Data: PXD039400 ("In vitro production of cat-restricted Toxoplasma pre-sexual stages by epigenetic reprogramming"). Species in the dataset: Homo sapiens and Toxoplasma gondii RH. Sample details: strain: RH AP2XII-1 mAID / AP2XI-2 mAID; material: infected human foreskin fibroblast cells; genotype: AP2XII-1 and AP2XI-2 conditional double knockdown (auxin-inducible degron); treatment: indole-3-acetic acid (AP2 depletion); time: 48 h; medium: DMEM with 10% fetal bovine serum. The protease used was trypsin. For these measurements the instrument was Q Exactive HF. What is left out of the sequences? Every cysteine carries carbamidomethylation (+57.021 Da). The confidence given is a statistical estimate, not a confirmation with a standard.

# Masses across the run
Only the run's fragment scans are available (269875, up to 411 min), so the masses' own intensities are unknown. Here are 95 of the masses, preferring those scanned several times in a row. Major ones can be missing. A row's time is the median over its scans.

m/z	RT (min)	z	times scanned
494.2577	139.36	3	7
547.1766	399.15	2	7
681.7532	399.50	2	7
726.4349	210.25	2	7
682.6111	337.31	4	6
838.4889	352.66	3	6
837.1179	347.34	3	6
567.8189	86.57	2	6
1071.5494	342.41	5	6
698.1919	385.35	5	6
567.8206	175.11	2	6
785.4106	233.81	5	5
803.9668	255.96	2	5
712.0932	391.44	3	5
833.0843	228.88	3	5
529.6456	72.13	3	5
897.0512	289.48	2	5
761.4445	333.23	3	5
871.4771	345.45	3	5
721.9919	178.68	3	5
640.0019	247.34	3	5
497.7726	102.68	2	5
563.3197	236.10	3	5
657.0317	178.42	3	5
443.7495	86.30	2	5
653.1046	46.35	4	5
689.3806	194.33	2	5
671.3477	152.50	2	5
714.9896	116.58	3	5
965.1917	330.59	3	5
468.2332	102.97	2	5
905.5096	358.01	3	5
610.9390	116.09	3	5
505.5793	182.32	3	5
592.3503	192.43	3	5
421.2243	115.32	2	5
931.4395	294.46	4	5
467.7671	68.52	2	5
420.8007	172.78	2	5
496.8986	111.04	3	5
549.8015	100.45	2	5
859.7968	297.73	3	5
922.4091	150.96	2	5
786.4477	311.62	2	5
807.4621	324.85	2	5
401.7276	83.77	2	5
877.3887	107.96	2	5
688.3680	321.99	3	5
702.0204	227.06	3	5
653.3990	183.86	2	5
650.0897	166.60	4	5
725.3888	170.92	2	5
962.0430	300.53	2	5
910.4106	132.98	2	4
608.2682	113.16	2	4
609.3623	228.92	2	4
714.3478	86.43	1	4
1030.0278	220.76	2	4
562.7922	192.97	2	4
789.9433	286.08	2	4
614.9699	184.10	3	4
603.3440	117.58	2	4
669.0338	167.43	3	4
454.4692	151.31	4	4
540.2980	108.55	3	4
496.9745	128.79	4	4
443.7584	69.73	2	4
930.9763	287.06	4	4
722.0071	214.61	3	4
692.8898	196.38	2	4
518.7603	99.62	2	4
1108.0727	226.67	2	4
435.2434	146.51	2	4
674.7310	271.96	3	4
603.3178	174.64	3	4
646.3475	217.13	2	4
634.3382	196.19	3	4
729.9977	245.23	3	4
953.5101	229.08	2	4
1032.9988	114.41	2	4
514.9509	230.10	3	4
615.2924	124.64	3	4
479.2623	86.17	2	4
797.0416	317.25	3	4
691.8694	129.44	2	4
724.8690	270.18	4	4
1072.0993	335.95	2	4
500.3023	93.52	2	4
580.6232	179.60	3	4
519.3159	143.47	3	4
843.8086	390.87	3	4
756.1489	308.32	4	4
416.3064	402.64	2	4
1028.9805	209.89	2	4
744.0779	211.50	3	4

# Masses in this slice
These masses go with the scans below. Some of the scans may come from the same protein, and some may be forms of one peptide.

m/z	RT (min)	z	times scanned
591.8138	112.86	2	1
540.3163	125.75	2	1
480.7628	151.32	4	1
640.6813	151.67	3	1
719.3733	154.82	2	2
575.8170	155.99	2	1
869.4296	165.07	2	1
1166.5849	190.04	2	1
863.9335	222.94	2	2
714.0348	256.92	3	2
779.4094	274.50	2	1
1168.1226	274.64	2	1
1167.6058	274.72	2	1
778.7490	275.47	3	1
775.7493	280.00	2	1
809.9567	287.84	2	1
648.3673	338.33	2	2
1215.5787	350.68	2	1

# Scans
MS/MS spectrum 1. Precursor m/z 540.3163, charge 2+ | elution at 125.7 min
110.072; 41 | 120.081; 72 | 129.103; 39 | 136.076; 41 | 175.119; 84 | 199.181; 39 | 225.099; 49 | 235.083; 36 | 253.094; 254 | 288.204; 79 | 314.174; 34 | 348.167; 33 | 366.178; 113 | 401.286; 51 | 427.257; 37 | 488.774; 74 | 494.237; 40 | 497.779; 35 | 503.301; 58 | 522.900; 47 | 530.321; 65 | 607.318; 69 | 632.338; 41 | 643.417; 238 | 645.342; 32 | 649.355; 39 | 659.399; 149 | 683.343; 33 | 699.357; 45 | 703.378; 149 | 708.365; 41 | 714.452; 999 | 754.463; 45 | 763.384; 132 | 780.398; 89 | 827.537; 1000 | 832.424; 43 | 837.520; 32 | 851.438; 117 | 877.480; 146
Possible peptides:
  DHLALELLR | high
Protein: TPR domain-containing protein (BN1205_015880, B9Q5A1, Toxoplasma gondii)
Fragment annotation:
110.072: immonium H
175.119: y1
225.099: a2
235.083: b2-H2O
253.094: b2
288.204: y2
314.174: internal-ALE
348.167: b3-H2O
366.178: b3
401.286: y3
427.257: internal-LALE
643.417: y5
714.452: y6
827.537: y7

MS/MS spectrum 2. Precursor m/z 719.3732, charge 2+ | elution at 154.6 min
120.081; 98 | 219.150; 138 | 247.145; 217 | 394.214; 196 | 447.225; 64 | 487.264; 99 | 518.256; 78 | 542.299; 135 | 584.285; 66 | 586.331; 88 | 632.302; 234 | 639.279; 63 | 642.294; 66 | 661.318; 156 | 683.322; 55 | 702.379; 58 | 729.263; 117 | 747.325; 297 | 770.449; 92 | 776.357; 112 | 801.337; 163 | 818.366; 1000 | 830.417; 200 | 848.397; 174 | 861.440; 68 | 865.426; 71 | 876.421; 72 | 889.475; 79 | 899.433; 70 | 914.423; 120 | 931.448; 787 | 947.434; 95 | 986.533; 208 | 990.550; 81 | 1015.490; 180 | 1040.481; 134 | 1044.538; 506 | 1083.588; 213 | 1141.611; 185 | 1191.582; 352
Possible peptides:
  VFFLIADNNQEK | high
Protein: AtPH1 family protein (BN1205_074020, B9PKP3, Toxoplasma gondii)
Fragment annotation:
120.081: immonium F
219.150: a2
247.145: b2
394.214: b3
518.256: y4
632.302: y5
661.318: y11-NH3++
747.325: y6
801.337: y7-NH3
818.366: y7
914.423: y8-NH3
931.448: y8
1044.538: y9

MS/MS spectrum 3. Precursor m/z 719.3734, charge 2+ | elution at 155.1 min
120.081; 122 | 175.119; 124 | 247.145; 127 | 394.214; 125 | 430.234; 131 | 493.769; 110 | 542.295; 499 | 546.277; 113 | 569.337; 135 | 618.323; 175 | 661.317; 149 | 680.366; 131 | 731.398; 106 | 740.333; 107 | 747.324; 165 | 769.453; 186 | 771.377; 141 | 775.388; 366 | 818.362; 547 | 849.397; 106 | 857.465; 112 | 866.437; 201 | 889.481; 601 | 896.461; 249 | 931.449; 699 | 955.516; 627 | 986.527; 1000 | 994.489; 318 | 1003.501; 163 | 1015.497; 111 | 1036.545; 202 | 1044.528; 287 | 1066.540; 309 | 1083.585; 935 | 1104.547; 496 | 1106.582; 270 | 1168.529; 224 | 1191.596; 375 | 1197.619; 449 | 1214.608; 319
Same precursor as scan 2. Shared peaks include that scan's b2, b3, y6, y7, y8 and y9.
Possible peptides:
  VFFLIADNNQEK | fairly high
Protein: AtPH1 family protein (BN1205_074020, B9PKP3, Toxoplasma gondii)
Fragment annotation:
120.081: immonium F
247.145: b2
394.214: b3
661.317: y11-NH3++
747.324: y6
818.362: y7
931.449: y8
1044.528: y9
1191.596: y10

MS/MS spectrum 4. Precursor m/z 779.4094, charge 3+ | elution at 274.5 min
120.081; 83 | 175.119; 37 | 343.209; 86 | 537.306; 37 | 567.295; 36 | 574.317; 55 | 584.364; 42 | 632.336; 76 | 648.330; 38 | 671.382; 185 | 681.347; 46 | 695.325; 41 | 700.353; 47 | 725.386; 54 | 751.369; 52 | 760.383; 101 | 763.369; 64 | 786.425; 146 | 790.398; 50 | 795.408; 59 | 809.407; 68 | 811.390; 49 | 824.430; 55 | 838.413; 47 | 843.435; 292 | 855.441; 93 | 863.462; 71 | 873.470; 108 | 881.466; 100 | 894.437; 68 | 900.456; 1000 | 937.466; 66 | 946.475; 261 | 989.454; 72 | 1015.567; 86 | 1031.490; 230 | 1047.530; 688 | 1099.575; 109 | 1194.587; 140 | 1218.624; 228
Possible peptides:
  TITGEQLVGVAAFFGGDSQLPAR with an M+2 precursor | fairly high
Protein: TPR domain-containing protein (BN1205_015880, B9Q5A1, Toxoplasma gondii)
Fragment annotation:
120.081: immonium F
175.119: y1
343.209: y3
671.382: y6
725.386: b7-H2O
786.425: y7
843.435: y8
881.466: b9-H2O
900.456: y9
1047.530: y10
1194.587: y11

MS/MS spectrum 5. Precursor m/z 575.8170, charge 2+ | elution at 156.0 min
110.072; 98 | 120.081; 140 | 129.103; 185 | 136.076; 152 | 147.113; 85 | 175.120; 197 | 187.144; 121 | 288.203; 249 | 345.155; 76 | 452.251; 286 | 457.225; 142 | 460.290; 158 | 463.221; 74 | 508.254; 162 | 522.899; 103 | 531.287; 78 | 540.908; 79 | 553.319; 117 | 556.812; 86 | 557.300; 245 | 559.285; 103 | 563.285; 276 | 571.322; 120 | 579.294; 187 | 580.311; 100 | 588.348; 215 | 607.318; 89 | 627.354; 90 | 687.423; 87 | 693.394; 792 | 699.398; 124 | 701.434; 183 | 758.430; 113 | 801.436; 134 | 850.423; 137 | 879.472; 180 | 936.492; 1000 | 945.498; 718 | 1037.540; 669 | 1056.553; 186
Possible peptides:
  LTGWLQFTGK | high
Protein: TPR domain-containing protein (BN1205_015880, B9Q5A1, Toxoplasma gondii)
Fragment annotation:
120.081: immonium F
129.103: y1-H2O
147.113: y1
187.144: a2
345.155: internal-TGW
452.251: y4
553.319: b5-H2O
563.285: y5-NH3
571.322: b5
580.311: y5
693.394: y6
879.472: y7
936.492: y8
1037.540: y9

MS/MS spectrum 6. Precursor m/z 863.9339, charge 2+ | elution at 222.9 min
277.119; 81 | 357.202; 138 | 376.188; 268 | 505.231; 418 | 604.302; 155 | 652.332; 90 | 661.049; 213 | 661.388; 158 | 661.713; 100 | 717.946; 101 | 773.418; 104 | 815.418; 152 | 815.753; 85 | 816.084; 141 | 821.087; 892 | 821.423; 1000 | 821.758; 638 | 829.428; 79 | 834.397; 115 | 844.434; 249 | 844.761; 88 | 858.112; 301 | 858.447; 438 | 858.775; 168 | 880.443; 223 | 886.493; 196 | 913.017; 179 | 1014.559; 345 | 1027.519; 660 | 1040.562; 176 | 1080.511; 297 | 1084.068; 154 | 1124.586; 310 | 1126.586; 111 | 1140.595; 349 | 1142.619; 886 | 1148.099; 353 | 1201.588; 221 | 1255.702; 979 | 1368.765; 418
Possible peptides:
  TEQDLLFDIDQVYK | fairly high
Protein: TPR domain-containing protein (BN1205_015880, B9Q5A1, Toxoplasma gondii)
Fragment annotation:
652.332: y5
880.443: y7
1027.519: y8
1140.595: y9
Probably mixed in: KDLLLQQLNLLEER (2+), giving y6 773.418, y7 886.493, y8 1014.559, y9 1142.619, y10 1255.702

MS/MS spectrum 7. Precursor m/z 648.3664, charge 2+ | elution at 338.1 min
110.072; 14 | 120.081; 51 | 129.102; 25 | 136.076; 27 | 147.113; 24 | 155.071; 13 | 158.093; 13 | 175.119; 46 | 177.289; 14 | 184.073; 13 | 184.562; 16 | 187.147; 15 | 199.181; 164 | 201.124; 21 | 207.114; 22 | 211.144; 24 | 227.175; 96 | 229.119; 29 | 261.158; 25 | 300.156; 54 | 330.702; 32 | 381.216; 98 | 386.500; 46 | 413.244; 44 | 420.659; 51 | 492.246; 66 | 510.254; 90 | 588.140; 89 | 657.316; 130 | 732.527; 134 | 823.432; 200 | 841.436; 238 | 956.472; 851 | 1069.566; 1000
Possible peptides:
  LLLDALFESFK | high
Protein: 30S ribosomal protein S5 (TGVEG_285970, V4ZE15, Toxoplasma gondii)
Fragment annotation:
120.081: immonium F
129.102: y1-H2O
147.113: y1
199.181: a2
201.124: internal-LD-CO
227.175: b2
229.119: internal-LD
261.158: internal-LF
300.156: internal-LDA
381.216: y3
492.246: y4-H2O
510.254: y4
657.316: y5
823.432: y7-H2O
841.436: y7
956.472: y8
1069.566: y9

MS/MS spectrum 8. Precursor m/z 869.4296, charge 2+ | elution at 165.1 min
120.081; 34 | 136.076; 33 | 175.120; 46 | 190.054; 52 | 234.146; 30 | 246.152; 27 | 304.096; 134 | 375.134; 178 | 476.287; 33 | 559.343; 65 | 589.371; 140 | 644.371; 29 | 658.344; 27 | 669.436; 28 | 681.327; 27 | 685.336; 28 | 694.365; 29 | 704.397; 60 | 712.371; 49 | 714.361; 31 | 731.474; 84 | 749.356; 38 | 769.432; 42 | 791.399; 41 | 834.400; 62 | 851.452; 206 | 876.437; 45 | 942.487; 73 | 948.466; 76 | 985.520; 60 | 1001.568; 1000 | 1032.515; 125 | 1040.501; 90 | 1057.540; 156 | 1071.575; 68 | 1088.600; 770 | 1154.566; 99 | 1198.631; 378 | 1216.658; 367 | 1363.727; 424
Possible peptides:
  [Acetyl]-M[Oxidation]NAFQSPSLDITISR | high
Protein: AtPH1 family protein (BN1205_074020, B9PKP3, Toxoplasma gondii)
Fragment annotation:
120.081: immonium F
175.120: y1
190.054: b1
304.096: b2
375.134: b3
476.287: y4
589.371: y5
704.397: y6
1001.568: y9
1071.575: y10-NH3
1088.600: y10
1216.658: y11
1363.727: y12

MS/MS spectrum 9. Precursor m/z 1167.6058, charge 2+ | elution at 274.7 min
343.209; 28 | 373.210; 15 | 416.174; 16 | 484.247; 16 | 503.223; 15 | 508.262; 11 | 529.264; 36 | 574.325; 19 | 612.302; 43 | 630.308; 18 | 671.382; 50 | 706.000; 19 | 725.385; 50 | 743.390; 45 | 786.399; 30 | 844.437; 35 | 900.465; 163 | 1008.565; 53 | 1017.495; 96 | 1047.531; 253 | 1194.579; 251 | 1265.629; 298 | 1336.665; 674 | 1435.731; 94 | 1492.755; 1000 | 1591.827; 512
Possible peptides:
  TITGEQLVGVAAFFGGDSQLPAR | fairly high
Protein: TPR domain-containing protein (BN1205_015880, B9Q5A1, Toxoplasma gondii)
Fragment annotation:
343.209: y3
373.210: b4
484.247: b5-H2O
612.302: b6-H2O
630.308: b6
671.382: y6
725.385: b7-H2O
743.390: b7
844.437: y17-NH3++
900.465: y9
1047.531: y10
1194.579: y11
1265.629: y12
1336.665: y13
1435.731: y14
1492.755: y15
1591.827: y16

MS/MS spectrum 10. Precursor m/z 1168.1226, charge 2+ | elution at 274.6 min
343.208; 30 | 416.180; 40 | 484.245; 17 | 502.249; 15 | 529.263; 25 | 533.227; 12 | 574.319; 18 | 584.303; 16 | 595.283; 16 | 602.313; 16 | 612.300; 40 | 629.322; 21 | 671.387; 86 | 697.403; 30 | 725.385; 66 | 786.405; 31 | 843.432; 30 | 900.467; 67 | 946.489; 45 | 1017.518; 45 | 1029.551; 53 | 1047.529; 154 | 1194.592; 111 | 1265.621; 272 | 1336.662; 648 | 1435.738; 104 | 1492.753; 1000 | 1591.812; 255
Possible peptides:
  TITGEQLVGVAAFFGGDSQLPAR with an M+1 precursor | fairly high
Protein: TPR domain-containing protein (BN1205_015880, B9Q5A1, Toxoplasma gondii)
Fragment annotation:
343.208: y3
416.180: internal-TGEQ
484.245: b5-H2O
502.249: b5
612.300: b6-H2O
671.387: y6
725.385: b7-H2O
786.405: y7
843.432: y8
900.467: y9
1047.529: y10
1194.592: y11
1265.621: y12
1336.662: y13
1435.738: y14
1492.753: y15
1591.812: y16

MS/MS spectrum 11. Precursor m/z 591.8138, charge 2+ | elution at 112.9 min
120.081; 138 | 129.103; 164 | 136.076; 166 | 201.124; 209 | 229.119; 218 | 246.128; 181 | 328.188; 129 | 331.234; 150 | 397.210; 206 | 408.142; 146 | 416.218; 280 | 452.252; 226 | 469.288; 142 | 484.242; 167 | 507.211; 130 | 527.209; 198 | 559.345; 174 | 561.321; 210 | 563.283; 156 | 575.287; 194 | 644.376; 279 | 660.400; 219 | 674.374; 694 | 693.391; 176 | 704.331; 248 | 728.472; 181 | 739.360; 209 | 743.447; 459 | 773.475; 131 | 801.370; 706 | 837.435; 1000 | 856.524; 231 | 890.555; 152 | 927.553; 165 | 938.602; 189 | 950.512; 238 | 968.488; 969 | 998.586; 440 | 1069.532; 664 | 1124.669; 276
Possible peptides:
  LTGW[Dioxidation]LQFTGK | low
Protein: TPR domain-containing protein (BN1205_015880, B9Q5A1, Toxoplasma gondii), if the peptide is right
Fragment annotation:
120.081: immonium F
129.103: y1-H2O
452.252: y4
563.283: y5-NH3
693.391: y6
968.488: y8
1069.532: y9

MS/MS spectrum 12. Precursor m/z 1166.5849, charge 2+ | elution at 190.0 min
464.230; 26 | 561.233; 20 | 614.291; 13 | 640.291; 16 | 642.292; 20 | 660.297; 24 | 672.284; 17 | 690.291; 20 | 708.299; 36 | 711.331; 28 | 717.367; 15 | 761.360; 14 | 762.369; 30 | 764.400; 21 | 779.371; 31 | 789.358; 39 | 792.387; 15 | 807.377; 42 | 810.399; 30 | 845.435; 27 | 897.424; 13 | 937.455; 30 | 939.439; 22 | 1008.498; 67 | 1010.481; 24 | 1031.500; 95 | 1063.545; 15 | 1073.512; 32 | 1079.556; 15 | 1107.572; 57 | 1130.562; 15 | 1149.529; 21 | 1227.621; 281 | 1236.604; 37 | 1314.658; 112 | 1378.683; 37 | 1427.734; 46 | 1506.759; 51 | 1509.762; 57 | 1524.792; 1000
Possible peptides: unassigned
Several fragments fit a peptide of similar m/z: FTGWTDVPLSPVGEQEAVEAAK (2+), giving b6 708.299, y8 845.435, y10 1031.500, y11 1130.562, y12 1227.621, y13 1314.658, y14 1427.734, y15 1524.792

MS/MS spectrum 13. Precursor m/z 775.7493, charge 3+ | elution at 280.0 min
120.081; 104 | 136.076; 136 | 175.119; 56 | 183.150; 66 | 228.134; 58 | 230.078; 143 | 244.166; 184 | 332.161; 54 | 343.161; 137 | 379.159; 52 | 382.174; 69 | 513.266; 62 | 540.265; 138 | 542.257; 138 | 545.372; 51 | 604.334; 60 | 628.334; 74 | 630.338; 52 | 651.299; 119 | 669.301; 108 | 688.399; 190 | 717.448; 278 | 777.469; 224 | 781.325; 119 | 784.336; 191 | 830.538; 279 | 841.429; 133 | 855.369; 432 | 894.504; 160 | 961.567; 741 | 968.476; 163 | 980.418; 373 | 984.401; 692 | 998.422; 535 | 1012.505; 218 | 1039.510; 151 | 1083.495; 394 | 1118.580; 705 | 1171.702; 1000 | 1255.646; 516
Possible peptides:
  NDIQAVVLDVHGELMPSFLPK with an M+3 precursor | fairly high
Protein: TPR domain-containing protein (BN1205_015880, B9Q5A1, Toxoplasma gondii)
Fragment annotation:
120.081: immonium F
230.078: b2
244.166: y2
332.161: internal-PSF
343.161: b3
542.257: b5
628.334: y11++
688.399: y6
1118.580: y10
1255.646: y11

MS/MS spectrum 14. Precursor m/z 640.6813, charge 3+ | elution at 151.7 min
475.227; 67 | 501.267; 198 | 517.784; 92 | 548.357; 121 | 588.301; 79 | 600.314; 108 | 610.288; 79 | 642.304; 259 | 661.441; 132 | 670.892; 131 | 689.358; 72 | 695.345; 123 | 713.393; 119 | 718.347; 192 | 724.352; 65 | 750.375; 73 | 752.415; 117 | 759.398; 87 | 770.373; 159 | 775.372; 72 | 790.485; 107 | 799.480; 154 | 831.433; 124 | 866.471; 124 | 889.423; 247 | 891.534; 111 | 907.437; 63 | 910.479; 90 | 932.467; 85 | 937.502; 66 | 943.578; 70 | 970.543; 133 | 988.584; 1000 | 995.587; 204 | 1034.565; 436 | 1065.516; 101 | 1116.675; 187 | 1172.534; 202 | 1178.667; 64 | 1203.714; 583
Possible peptides:
  TSDIYHSKPTEILFLR | high
Protein: AtPH1 family protein (BN1205_074020, B9PKP3, Toxoplasma gondii)
Fragment annotation:
548.357: y4
661.441: y5
670.892: y11++
752.415: y12++
790.485: y6
866.471: y14++
891.534: y7
988.584: y8
1116.675: y9
1203.714: y10

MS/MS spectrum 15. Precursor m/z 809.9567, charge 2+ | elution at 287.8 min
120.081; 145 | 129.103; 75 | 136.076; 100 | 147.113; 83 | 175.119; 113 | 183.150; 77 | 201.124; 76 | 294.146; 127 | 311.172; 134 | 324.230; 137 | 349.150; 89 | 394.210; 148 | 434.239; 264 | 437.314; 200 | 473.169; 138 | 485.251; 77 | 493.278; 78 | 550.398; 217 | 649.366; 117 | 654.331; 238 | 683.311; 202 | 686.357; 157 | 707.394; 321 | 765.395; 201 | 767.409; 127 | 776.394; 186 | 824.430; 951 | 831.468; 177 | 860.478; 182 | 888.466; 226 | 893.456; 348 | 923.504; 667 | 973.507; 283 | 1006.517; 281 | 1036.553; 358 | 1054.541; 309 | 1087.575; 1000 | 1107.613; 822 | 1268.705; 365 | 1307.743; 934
Possible peptides:
  NPVTVALVGLGYWTK with an M+1 precursor | high
Protein: TPR domain-containing protein (BN1205_015880, B9Q5A1, Toxoplasma gondii)
Fragment annotation:
129.103: y1-H2O
136.076: immonium Y
147.113: y1
201.124: internal-VT
294.146: b3-NH3
311.172: b3
394.210: b4-H2O
434.239: y3
493.278: b5-H2O
654.331: y5
767.409: y6
824.430: y7
923.504: y8
1107.613: y10
1307.743: y12

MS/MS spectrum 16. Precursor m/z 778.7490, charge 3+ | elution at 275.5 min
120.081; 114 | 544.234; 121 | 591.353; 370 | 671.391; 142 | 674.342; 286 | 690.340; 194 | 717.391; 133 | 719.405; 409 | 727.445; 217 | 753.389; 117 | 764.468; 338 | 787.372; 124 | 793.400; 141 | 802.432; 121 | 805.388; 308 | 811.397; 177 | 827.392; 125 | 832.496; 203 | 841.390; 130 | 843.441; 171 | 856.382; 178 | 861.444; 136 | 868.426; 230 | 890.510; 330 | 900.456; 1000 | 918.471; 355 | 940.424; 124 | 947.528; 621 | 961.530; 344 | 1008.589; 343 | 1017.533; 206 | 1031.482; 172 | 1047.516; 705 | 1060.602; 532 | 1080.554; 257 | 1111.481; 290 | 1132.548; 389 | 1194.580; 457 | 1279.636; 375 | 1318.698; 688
Same neutral mass as scan 9, at another charge. Shared peaks include that scan's y6, y9, y10 and y11.
Possible peptides:
  TITGEQLVGVAAFFGGDSQLPAR | low
Protein: TPR domain-containing protein (BN1205_015880, B9Q5A1, Toxoplasma gondii), if the peptide is right
Fragment annotation:
120.081: immonium F
671.391: y6
843.441: y8
900.456: y9
1047.516: y10
1194.580: y11

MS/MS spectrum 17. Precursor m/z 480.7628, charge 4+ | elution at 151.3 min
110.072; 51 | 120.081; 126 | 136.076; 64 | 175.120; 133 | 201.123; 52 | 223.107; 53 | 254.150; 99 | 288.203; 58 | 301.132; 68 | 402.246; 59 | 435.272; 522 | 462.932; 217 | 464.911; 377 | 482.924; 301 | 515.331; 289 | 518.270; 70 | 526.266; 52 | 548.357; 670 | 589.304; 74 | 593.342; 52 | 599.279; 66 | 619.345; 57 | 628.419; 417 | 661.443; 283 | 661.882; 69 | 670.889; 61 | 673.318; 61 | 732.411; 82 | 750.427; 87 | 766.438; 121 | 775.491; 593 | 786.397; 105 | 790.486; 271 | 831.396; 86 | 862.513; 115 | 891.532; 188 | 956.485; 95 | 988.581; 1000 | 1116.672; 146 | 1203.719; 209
Same neutral mass as scan 14, in a different charge state and at about the same time. Shared peaks include that scan's y4, y5, y6, y7, y8, y9, y10 and y11++.
Possible peptides:
  TSDIYHSKPTEILFLR | high
Protein: AtPH1 family protein (BN1205_074020, B9PKP3, Toxoplasma gondii)
Fragment annotation:
110.072: immonium H
120.081: immonium F
136.076: immonium Y
175.120: y1
288.203: y2
301.132: internal-YH
435.272: y3
548.357: y4
661.443: y5
661.882: y11-H2O++
670.889: y11++
790.486: y6
891.532: y7
988.581: y8
1116.672: y9
1203.719: y10

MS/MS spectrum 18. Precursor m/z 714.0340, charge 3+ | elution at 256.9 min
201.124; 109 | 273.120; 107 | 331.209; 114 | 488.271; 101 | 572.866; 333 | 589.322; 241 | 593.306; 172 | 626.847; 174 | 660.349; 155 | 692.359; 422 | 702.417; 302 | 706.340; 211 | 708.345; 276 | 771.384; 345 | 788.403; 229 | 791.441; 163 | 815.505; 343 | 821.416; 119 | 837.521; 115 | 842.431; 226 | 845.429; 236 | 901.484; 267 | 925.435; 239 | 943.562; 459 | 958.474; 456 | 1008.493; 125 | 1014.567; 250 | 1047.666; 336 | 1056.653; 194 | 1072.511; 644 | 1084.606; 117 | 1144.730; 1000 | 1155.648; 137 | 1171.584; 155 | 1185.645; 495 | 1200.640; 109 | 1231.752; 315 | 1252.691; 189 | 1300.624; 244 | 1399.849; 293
Possible peptides:
  SNAALAAIQNLDHIDFDVGR | fairly high
Protein: 30S ribosomal protein S5 (TGVEG_285970, V4ZE15, Toxoplasma gondii)
Fragment annotation:
273.120: b3
331.209: y3
593.306: y5
660.349: b13++
706.340: y12-NH3++
708.345: y6
771.384: y13++
821.416: y7
842.431: y15++
958.474: y8
1300.624: y11

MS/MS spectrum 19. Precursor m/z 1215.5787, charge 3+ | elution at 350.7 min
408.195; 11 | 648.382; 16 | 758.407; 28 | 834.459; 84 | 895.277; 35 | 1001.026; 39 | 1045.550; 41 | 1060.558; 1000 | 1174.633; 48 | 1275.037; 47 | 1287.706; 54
Possible peptides:
  M[Oxidation]DLSGNEIEYMEPHVFETVPHLQSLQLDSNR | very low
  MDLSGNEIEYM[Oxidation]EPHVFETVPHLQSLQLDSNR | very low
These differ only in where the modification sits.
Protein: Leucine-rich repeat transmembrane neuronal protein 1 (LRRTM1, Q86UE6, Homo sapiens), if the peptide is right
Fragment annotation (first sequence):
1060.558: y9

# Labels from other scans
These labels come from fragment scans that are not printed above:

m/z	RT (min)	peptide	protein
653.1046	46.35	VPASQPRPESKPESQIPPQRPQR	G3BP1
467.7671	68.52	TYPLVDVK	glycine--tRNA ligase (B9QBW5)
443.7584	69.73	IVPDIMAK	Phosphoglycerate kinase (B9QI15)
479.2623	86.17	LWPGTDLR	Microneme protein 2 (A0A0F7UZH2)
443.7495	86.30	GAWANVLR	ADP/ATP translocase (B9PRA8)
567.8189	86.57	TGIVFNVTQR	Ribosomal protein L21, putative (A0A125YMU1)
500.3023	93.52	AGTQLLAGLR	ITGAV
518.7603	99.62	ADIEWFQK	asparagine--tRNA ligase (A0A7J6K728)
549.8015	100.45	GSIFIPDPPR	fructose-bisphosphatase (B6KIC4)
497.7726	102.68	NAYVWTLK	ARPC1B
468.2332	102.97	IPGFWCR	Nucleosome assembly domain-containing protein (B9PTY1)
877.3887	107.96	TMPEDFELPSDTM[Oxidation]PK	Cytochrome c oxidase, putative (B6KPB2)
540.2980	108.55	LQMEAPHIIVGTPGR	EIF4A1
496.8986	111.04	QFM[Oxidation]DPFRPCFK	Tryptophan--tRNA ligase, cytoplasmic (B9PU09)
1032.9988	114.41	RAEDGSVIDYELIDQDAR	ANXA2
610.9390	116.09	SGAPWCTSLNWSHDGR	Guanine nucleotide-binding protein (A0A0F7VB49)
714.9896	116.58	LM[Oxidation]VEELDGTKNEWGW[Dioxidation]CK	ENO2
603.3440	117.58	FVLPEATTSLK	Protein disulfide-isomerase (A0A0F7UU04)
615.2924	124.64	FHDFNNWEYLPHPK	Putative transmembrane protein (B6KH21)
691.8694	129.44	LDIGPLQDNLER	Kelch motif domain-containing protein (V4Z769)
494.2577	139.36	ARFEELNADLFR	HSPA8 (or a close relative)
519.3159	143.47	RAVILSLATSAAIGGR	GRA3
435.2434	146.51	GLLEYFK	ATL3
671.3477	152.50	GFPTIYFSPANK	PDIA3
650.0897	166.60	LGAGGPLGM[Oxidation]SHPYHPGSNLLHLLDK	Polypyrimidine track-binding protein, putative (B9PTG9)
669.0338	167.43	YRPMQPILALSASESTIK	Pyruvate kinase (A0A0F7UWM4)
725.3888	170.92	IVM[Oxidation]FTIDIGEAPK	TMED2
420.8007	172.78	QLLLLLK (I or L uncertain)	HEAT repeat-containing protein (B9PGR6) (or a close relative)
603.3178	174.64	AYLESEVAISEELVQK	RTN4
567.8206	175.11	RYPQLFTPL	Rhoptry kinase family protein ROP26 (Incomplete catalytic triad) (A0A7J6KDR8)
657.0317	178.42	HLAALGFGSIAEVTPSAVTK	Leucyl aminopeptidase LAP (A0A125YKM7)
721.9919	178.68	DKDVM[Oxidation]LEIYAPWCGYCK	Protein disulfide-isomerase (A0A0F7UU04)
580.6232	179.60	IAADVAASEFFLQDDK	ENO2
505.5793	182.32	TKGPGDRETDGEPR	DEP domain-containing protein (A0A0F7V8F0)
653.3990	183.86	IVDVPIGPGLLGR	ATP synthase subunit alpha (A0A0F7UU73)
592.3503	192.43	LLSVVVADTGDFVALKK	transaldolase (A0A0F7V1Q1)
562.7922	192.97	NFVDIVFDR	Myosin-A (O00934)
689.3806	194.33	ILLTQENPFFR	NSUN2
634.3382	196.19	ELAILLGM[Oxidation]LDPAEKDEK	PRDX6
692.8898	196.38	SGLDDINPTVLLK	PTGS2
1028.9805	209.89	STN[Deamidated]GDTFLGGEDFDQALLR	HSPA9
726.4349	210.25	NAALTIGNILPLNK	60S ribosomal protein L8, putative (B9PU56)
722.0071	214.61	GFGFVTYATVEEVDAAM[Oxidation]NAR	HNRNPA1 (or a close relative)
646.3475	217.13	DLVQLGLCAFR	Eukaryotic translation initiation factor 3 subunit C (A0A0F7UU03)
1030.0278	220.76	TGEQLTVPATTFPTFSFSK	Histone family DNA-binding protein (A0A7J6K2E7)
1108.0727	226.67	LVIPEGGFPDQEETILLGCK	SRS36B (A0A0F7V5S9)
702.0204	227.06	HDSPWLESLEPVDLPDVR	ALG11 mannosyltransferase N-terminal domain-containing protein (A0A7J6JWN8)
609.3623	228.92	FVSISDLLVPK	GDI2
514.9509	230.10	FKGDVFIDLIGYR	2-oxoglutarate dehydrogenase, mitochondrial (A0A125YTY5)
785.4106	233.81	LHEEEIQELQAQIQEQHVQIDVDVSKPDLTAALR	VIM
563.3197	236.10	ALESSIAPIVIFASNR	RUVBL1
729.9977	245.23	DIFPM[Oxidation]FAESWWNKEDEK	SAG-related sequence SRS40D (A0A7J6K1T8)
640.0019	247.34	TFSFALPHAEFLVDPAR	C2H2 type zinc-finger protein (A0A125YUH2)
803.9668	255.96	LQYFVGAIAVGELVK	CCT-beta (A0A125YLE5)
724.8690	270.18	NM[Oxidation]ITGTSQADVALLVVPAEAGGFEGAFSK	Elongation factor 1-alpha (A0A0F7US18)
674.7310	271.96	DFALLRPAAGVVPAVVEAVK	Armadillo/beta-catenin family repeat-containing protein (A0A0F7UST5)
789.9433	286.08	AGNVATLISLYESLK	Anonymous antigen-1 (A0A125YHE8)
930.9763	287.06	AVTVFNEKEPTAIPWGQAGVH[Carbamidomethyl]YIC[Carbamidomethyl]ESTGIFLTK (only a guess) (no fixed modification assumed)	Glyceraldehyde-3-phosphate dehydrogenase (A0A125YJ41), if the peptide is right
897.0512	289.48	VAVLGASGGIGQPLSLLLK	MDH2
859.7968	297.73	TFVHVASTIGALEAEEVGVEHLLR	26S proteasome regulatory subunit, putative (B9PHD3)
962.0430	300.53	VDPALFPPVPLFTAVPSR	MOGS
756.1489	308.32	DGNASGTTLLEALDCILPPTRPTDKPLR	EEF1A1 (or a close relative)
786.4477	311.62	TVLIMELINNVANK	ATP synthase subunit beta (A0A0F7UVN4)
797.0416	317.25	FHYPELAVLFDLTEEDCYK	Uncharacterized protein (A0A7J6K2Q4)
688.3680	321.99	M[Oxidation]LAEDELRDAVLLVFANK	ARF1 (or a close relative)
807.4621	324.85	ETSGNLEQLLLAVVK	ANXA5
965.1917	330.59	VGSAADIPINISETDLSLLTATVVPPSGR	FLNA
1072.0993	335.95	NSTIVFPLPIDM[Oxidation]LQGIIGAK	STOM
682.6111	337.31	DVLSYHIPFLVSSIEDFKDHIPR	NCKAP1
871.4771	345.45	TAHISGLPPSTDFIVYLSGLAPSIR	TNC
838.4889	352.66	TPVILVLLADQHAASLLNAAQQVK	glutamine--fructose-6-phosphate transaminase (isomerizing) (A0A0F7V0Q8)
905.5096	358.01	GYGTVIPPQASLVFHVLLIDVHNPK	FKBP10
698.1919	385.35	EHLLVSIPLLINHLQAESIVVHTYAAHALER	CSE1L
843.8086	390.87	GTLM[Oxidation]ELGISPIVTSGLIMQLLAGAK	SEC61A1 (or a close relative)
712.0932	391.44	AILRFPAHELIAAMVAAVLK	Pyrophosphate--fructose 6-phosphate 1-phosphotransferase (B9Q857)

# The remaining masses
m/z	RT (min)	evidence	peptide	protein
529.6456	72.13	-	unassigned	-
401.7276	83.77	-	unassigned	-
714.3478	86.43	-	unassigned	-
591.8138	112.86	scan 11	LTGW[Dioxidation]LQFTGK (only a guess)	TPR domain-containing protein (B9Q5A1), if the peptide is right
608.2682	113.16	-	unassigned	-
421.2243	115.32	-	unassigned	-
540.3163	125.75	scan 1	DHLALELLR	TPR domain-containing protein (B9Q5A1)
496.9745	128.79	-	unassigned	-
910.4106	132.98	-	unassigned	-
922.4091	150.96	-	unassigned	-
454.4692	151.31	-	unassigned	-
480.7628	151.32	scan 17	TSDIYHSKPTEILFLR	AtPH1 family protein (B9PKP3)
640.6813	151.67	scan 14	TSDIYHSKPTEILFLR	AtPH1 family protein (B9PKP3)
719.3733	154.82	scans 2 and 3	VFFLIADNNQEK	AtPH1 family protein (B9PKP3)
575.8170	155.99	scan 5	LTGWLQFTGK	TPR domain-containing protein (B9Q5A1)
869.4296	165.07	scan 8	[Acetyl]-M[Oxidation]NAFQSPSLDITISR	AtPH1 family protein (B9PKP3)
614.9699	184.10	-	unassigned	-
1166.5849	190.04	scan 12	unassigned	-
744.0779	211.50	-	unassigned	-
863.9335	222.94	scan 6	TEQDLLFDIDQVYK	TPR domain-containing protein (B9Q5A1)
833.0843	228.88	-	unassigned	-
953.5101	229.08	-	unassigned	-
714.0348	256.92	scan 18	SNAALAAIQNLDHIDFDVGR	30S ribosomal protein S5 (V4ZE15)
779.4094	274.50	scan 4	TITGEQLVGVAAFFGGDSQLPAR with an M+2 precursor	TPR domain-containing protein (B9Q5A1)
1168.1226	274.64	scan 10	TITGEQLVGVAAFFGGDSQLPAR with an M+1 precursor	TPR domain-containing protein (B9Q5A1)
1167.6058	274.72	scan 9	TITGEQLVGVAAFFGGDSQLPAR	TPR domain-containing protein (B9Q5A1)
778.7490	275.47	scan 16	TITGEQLVGVAAFFGGDSQLPAR (uncertain)	TPR domain-containing protein (B9Q5A1), if the peptide is right
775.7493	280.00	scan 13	NDIQAVVLDVHGELMPSFLPK with an M+3 precursor	TPR domain-containing protein (B9Q5A1)
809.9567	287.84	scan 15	NPVTVALVGLGYWTK with an M+1 precursor	TPR domain-containing protein (B9Q5A1)
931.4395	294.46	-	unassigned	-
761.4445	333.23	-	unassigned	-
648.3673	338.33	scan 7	LLLDALFESFK	30S ribosomal protein S5 (V4ZE15)
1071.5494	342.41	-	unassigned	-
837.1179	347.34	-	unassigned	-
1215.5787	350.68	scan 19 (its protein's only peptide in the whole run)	M[Oxidation]DLSGNEIEYMEPHVFETVPHLQSLQLDSNR (only a guess)	LRRTM1, if the peptide is right (rests on one peptide)
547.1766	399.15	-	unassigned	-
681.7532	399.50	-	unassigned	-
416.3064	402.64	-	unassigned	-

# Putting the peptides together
- Scans 1, 4, 5, 6, 9, 10, 13 and 15: 6 peptides of TPR domain-containing protein (BN1205_015880, B9Q5A1, Toxoplasma gondii). These scans cover residues 520-533, 626-640, 694-714, 808-816, 823-845 and 875-884 of its 1031 residues. Scans 11 and 16 may belong here too.
- Scans 2, 3, 8, 14 and 17: 3 peptides of AtPH1 family protein (BN1205_074020, B9PKP3, Toxoplasma gondii). These scans cover residues 1-15, 51-66 and 92-103 of its 130 residues.
- Scans 7 and 18: 2 peptides of 30S ribosomal protein S5 (TGVEG_285970, V4ZE15, Toxoplasma gondii). These scans cover residues 539-549 and 933-952 of its 1140 residues.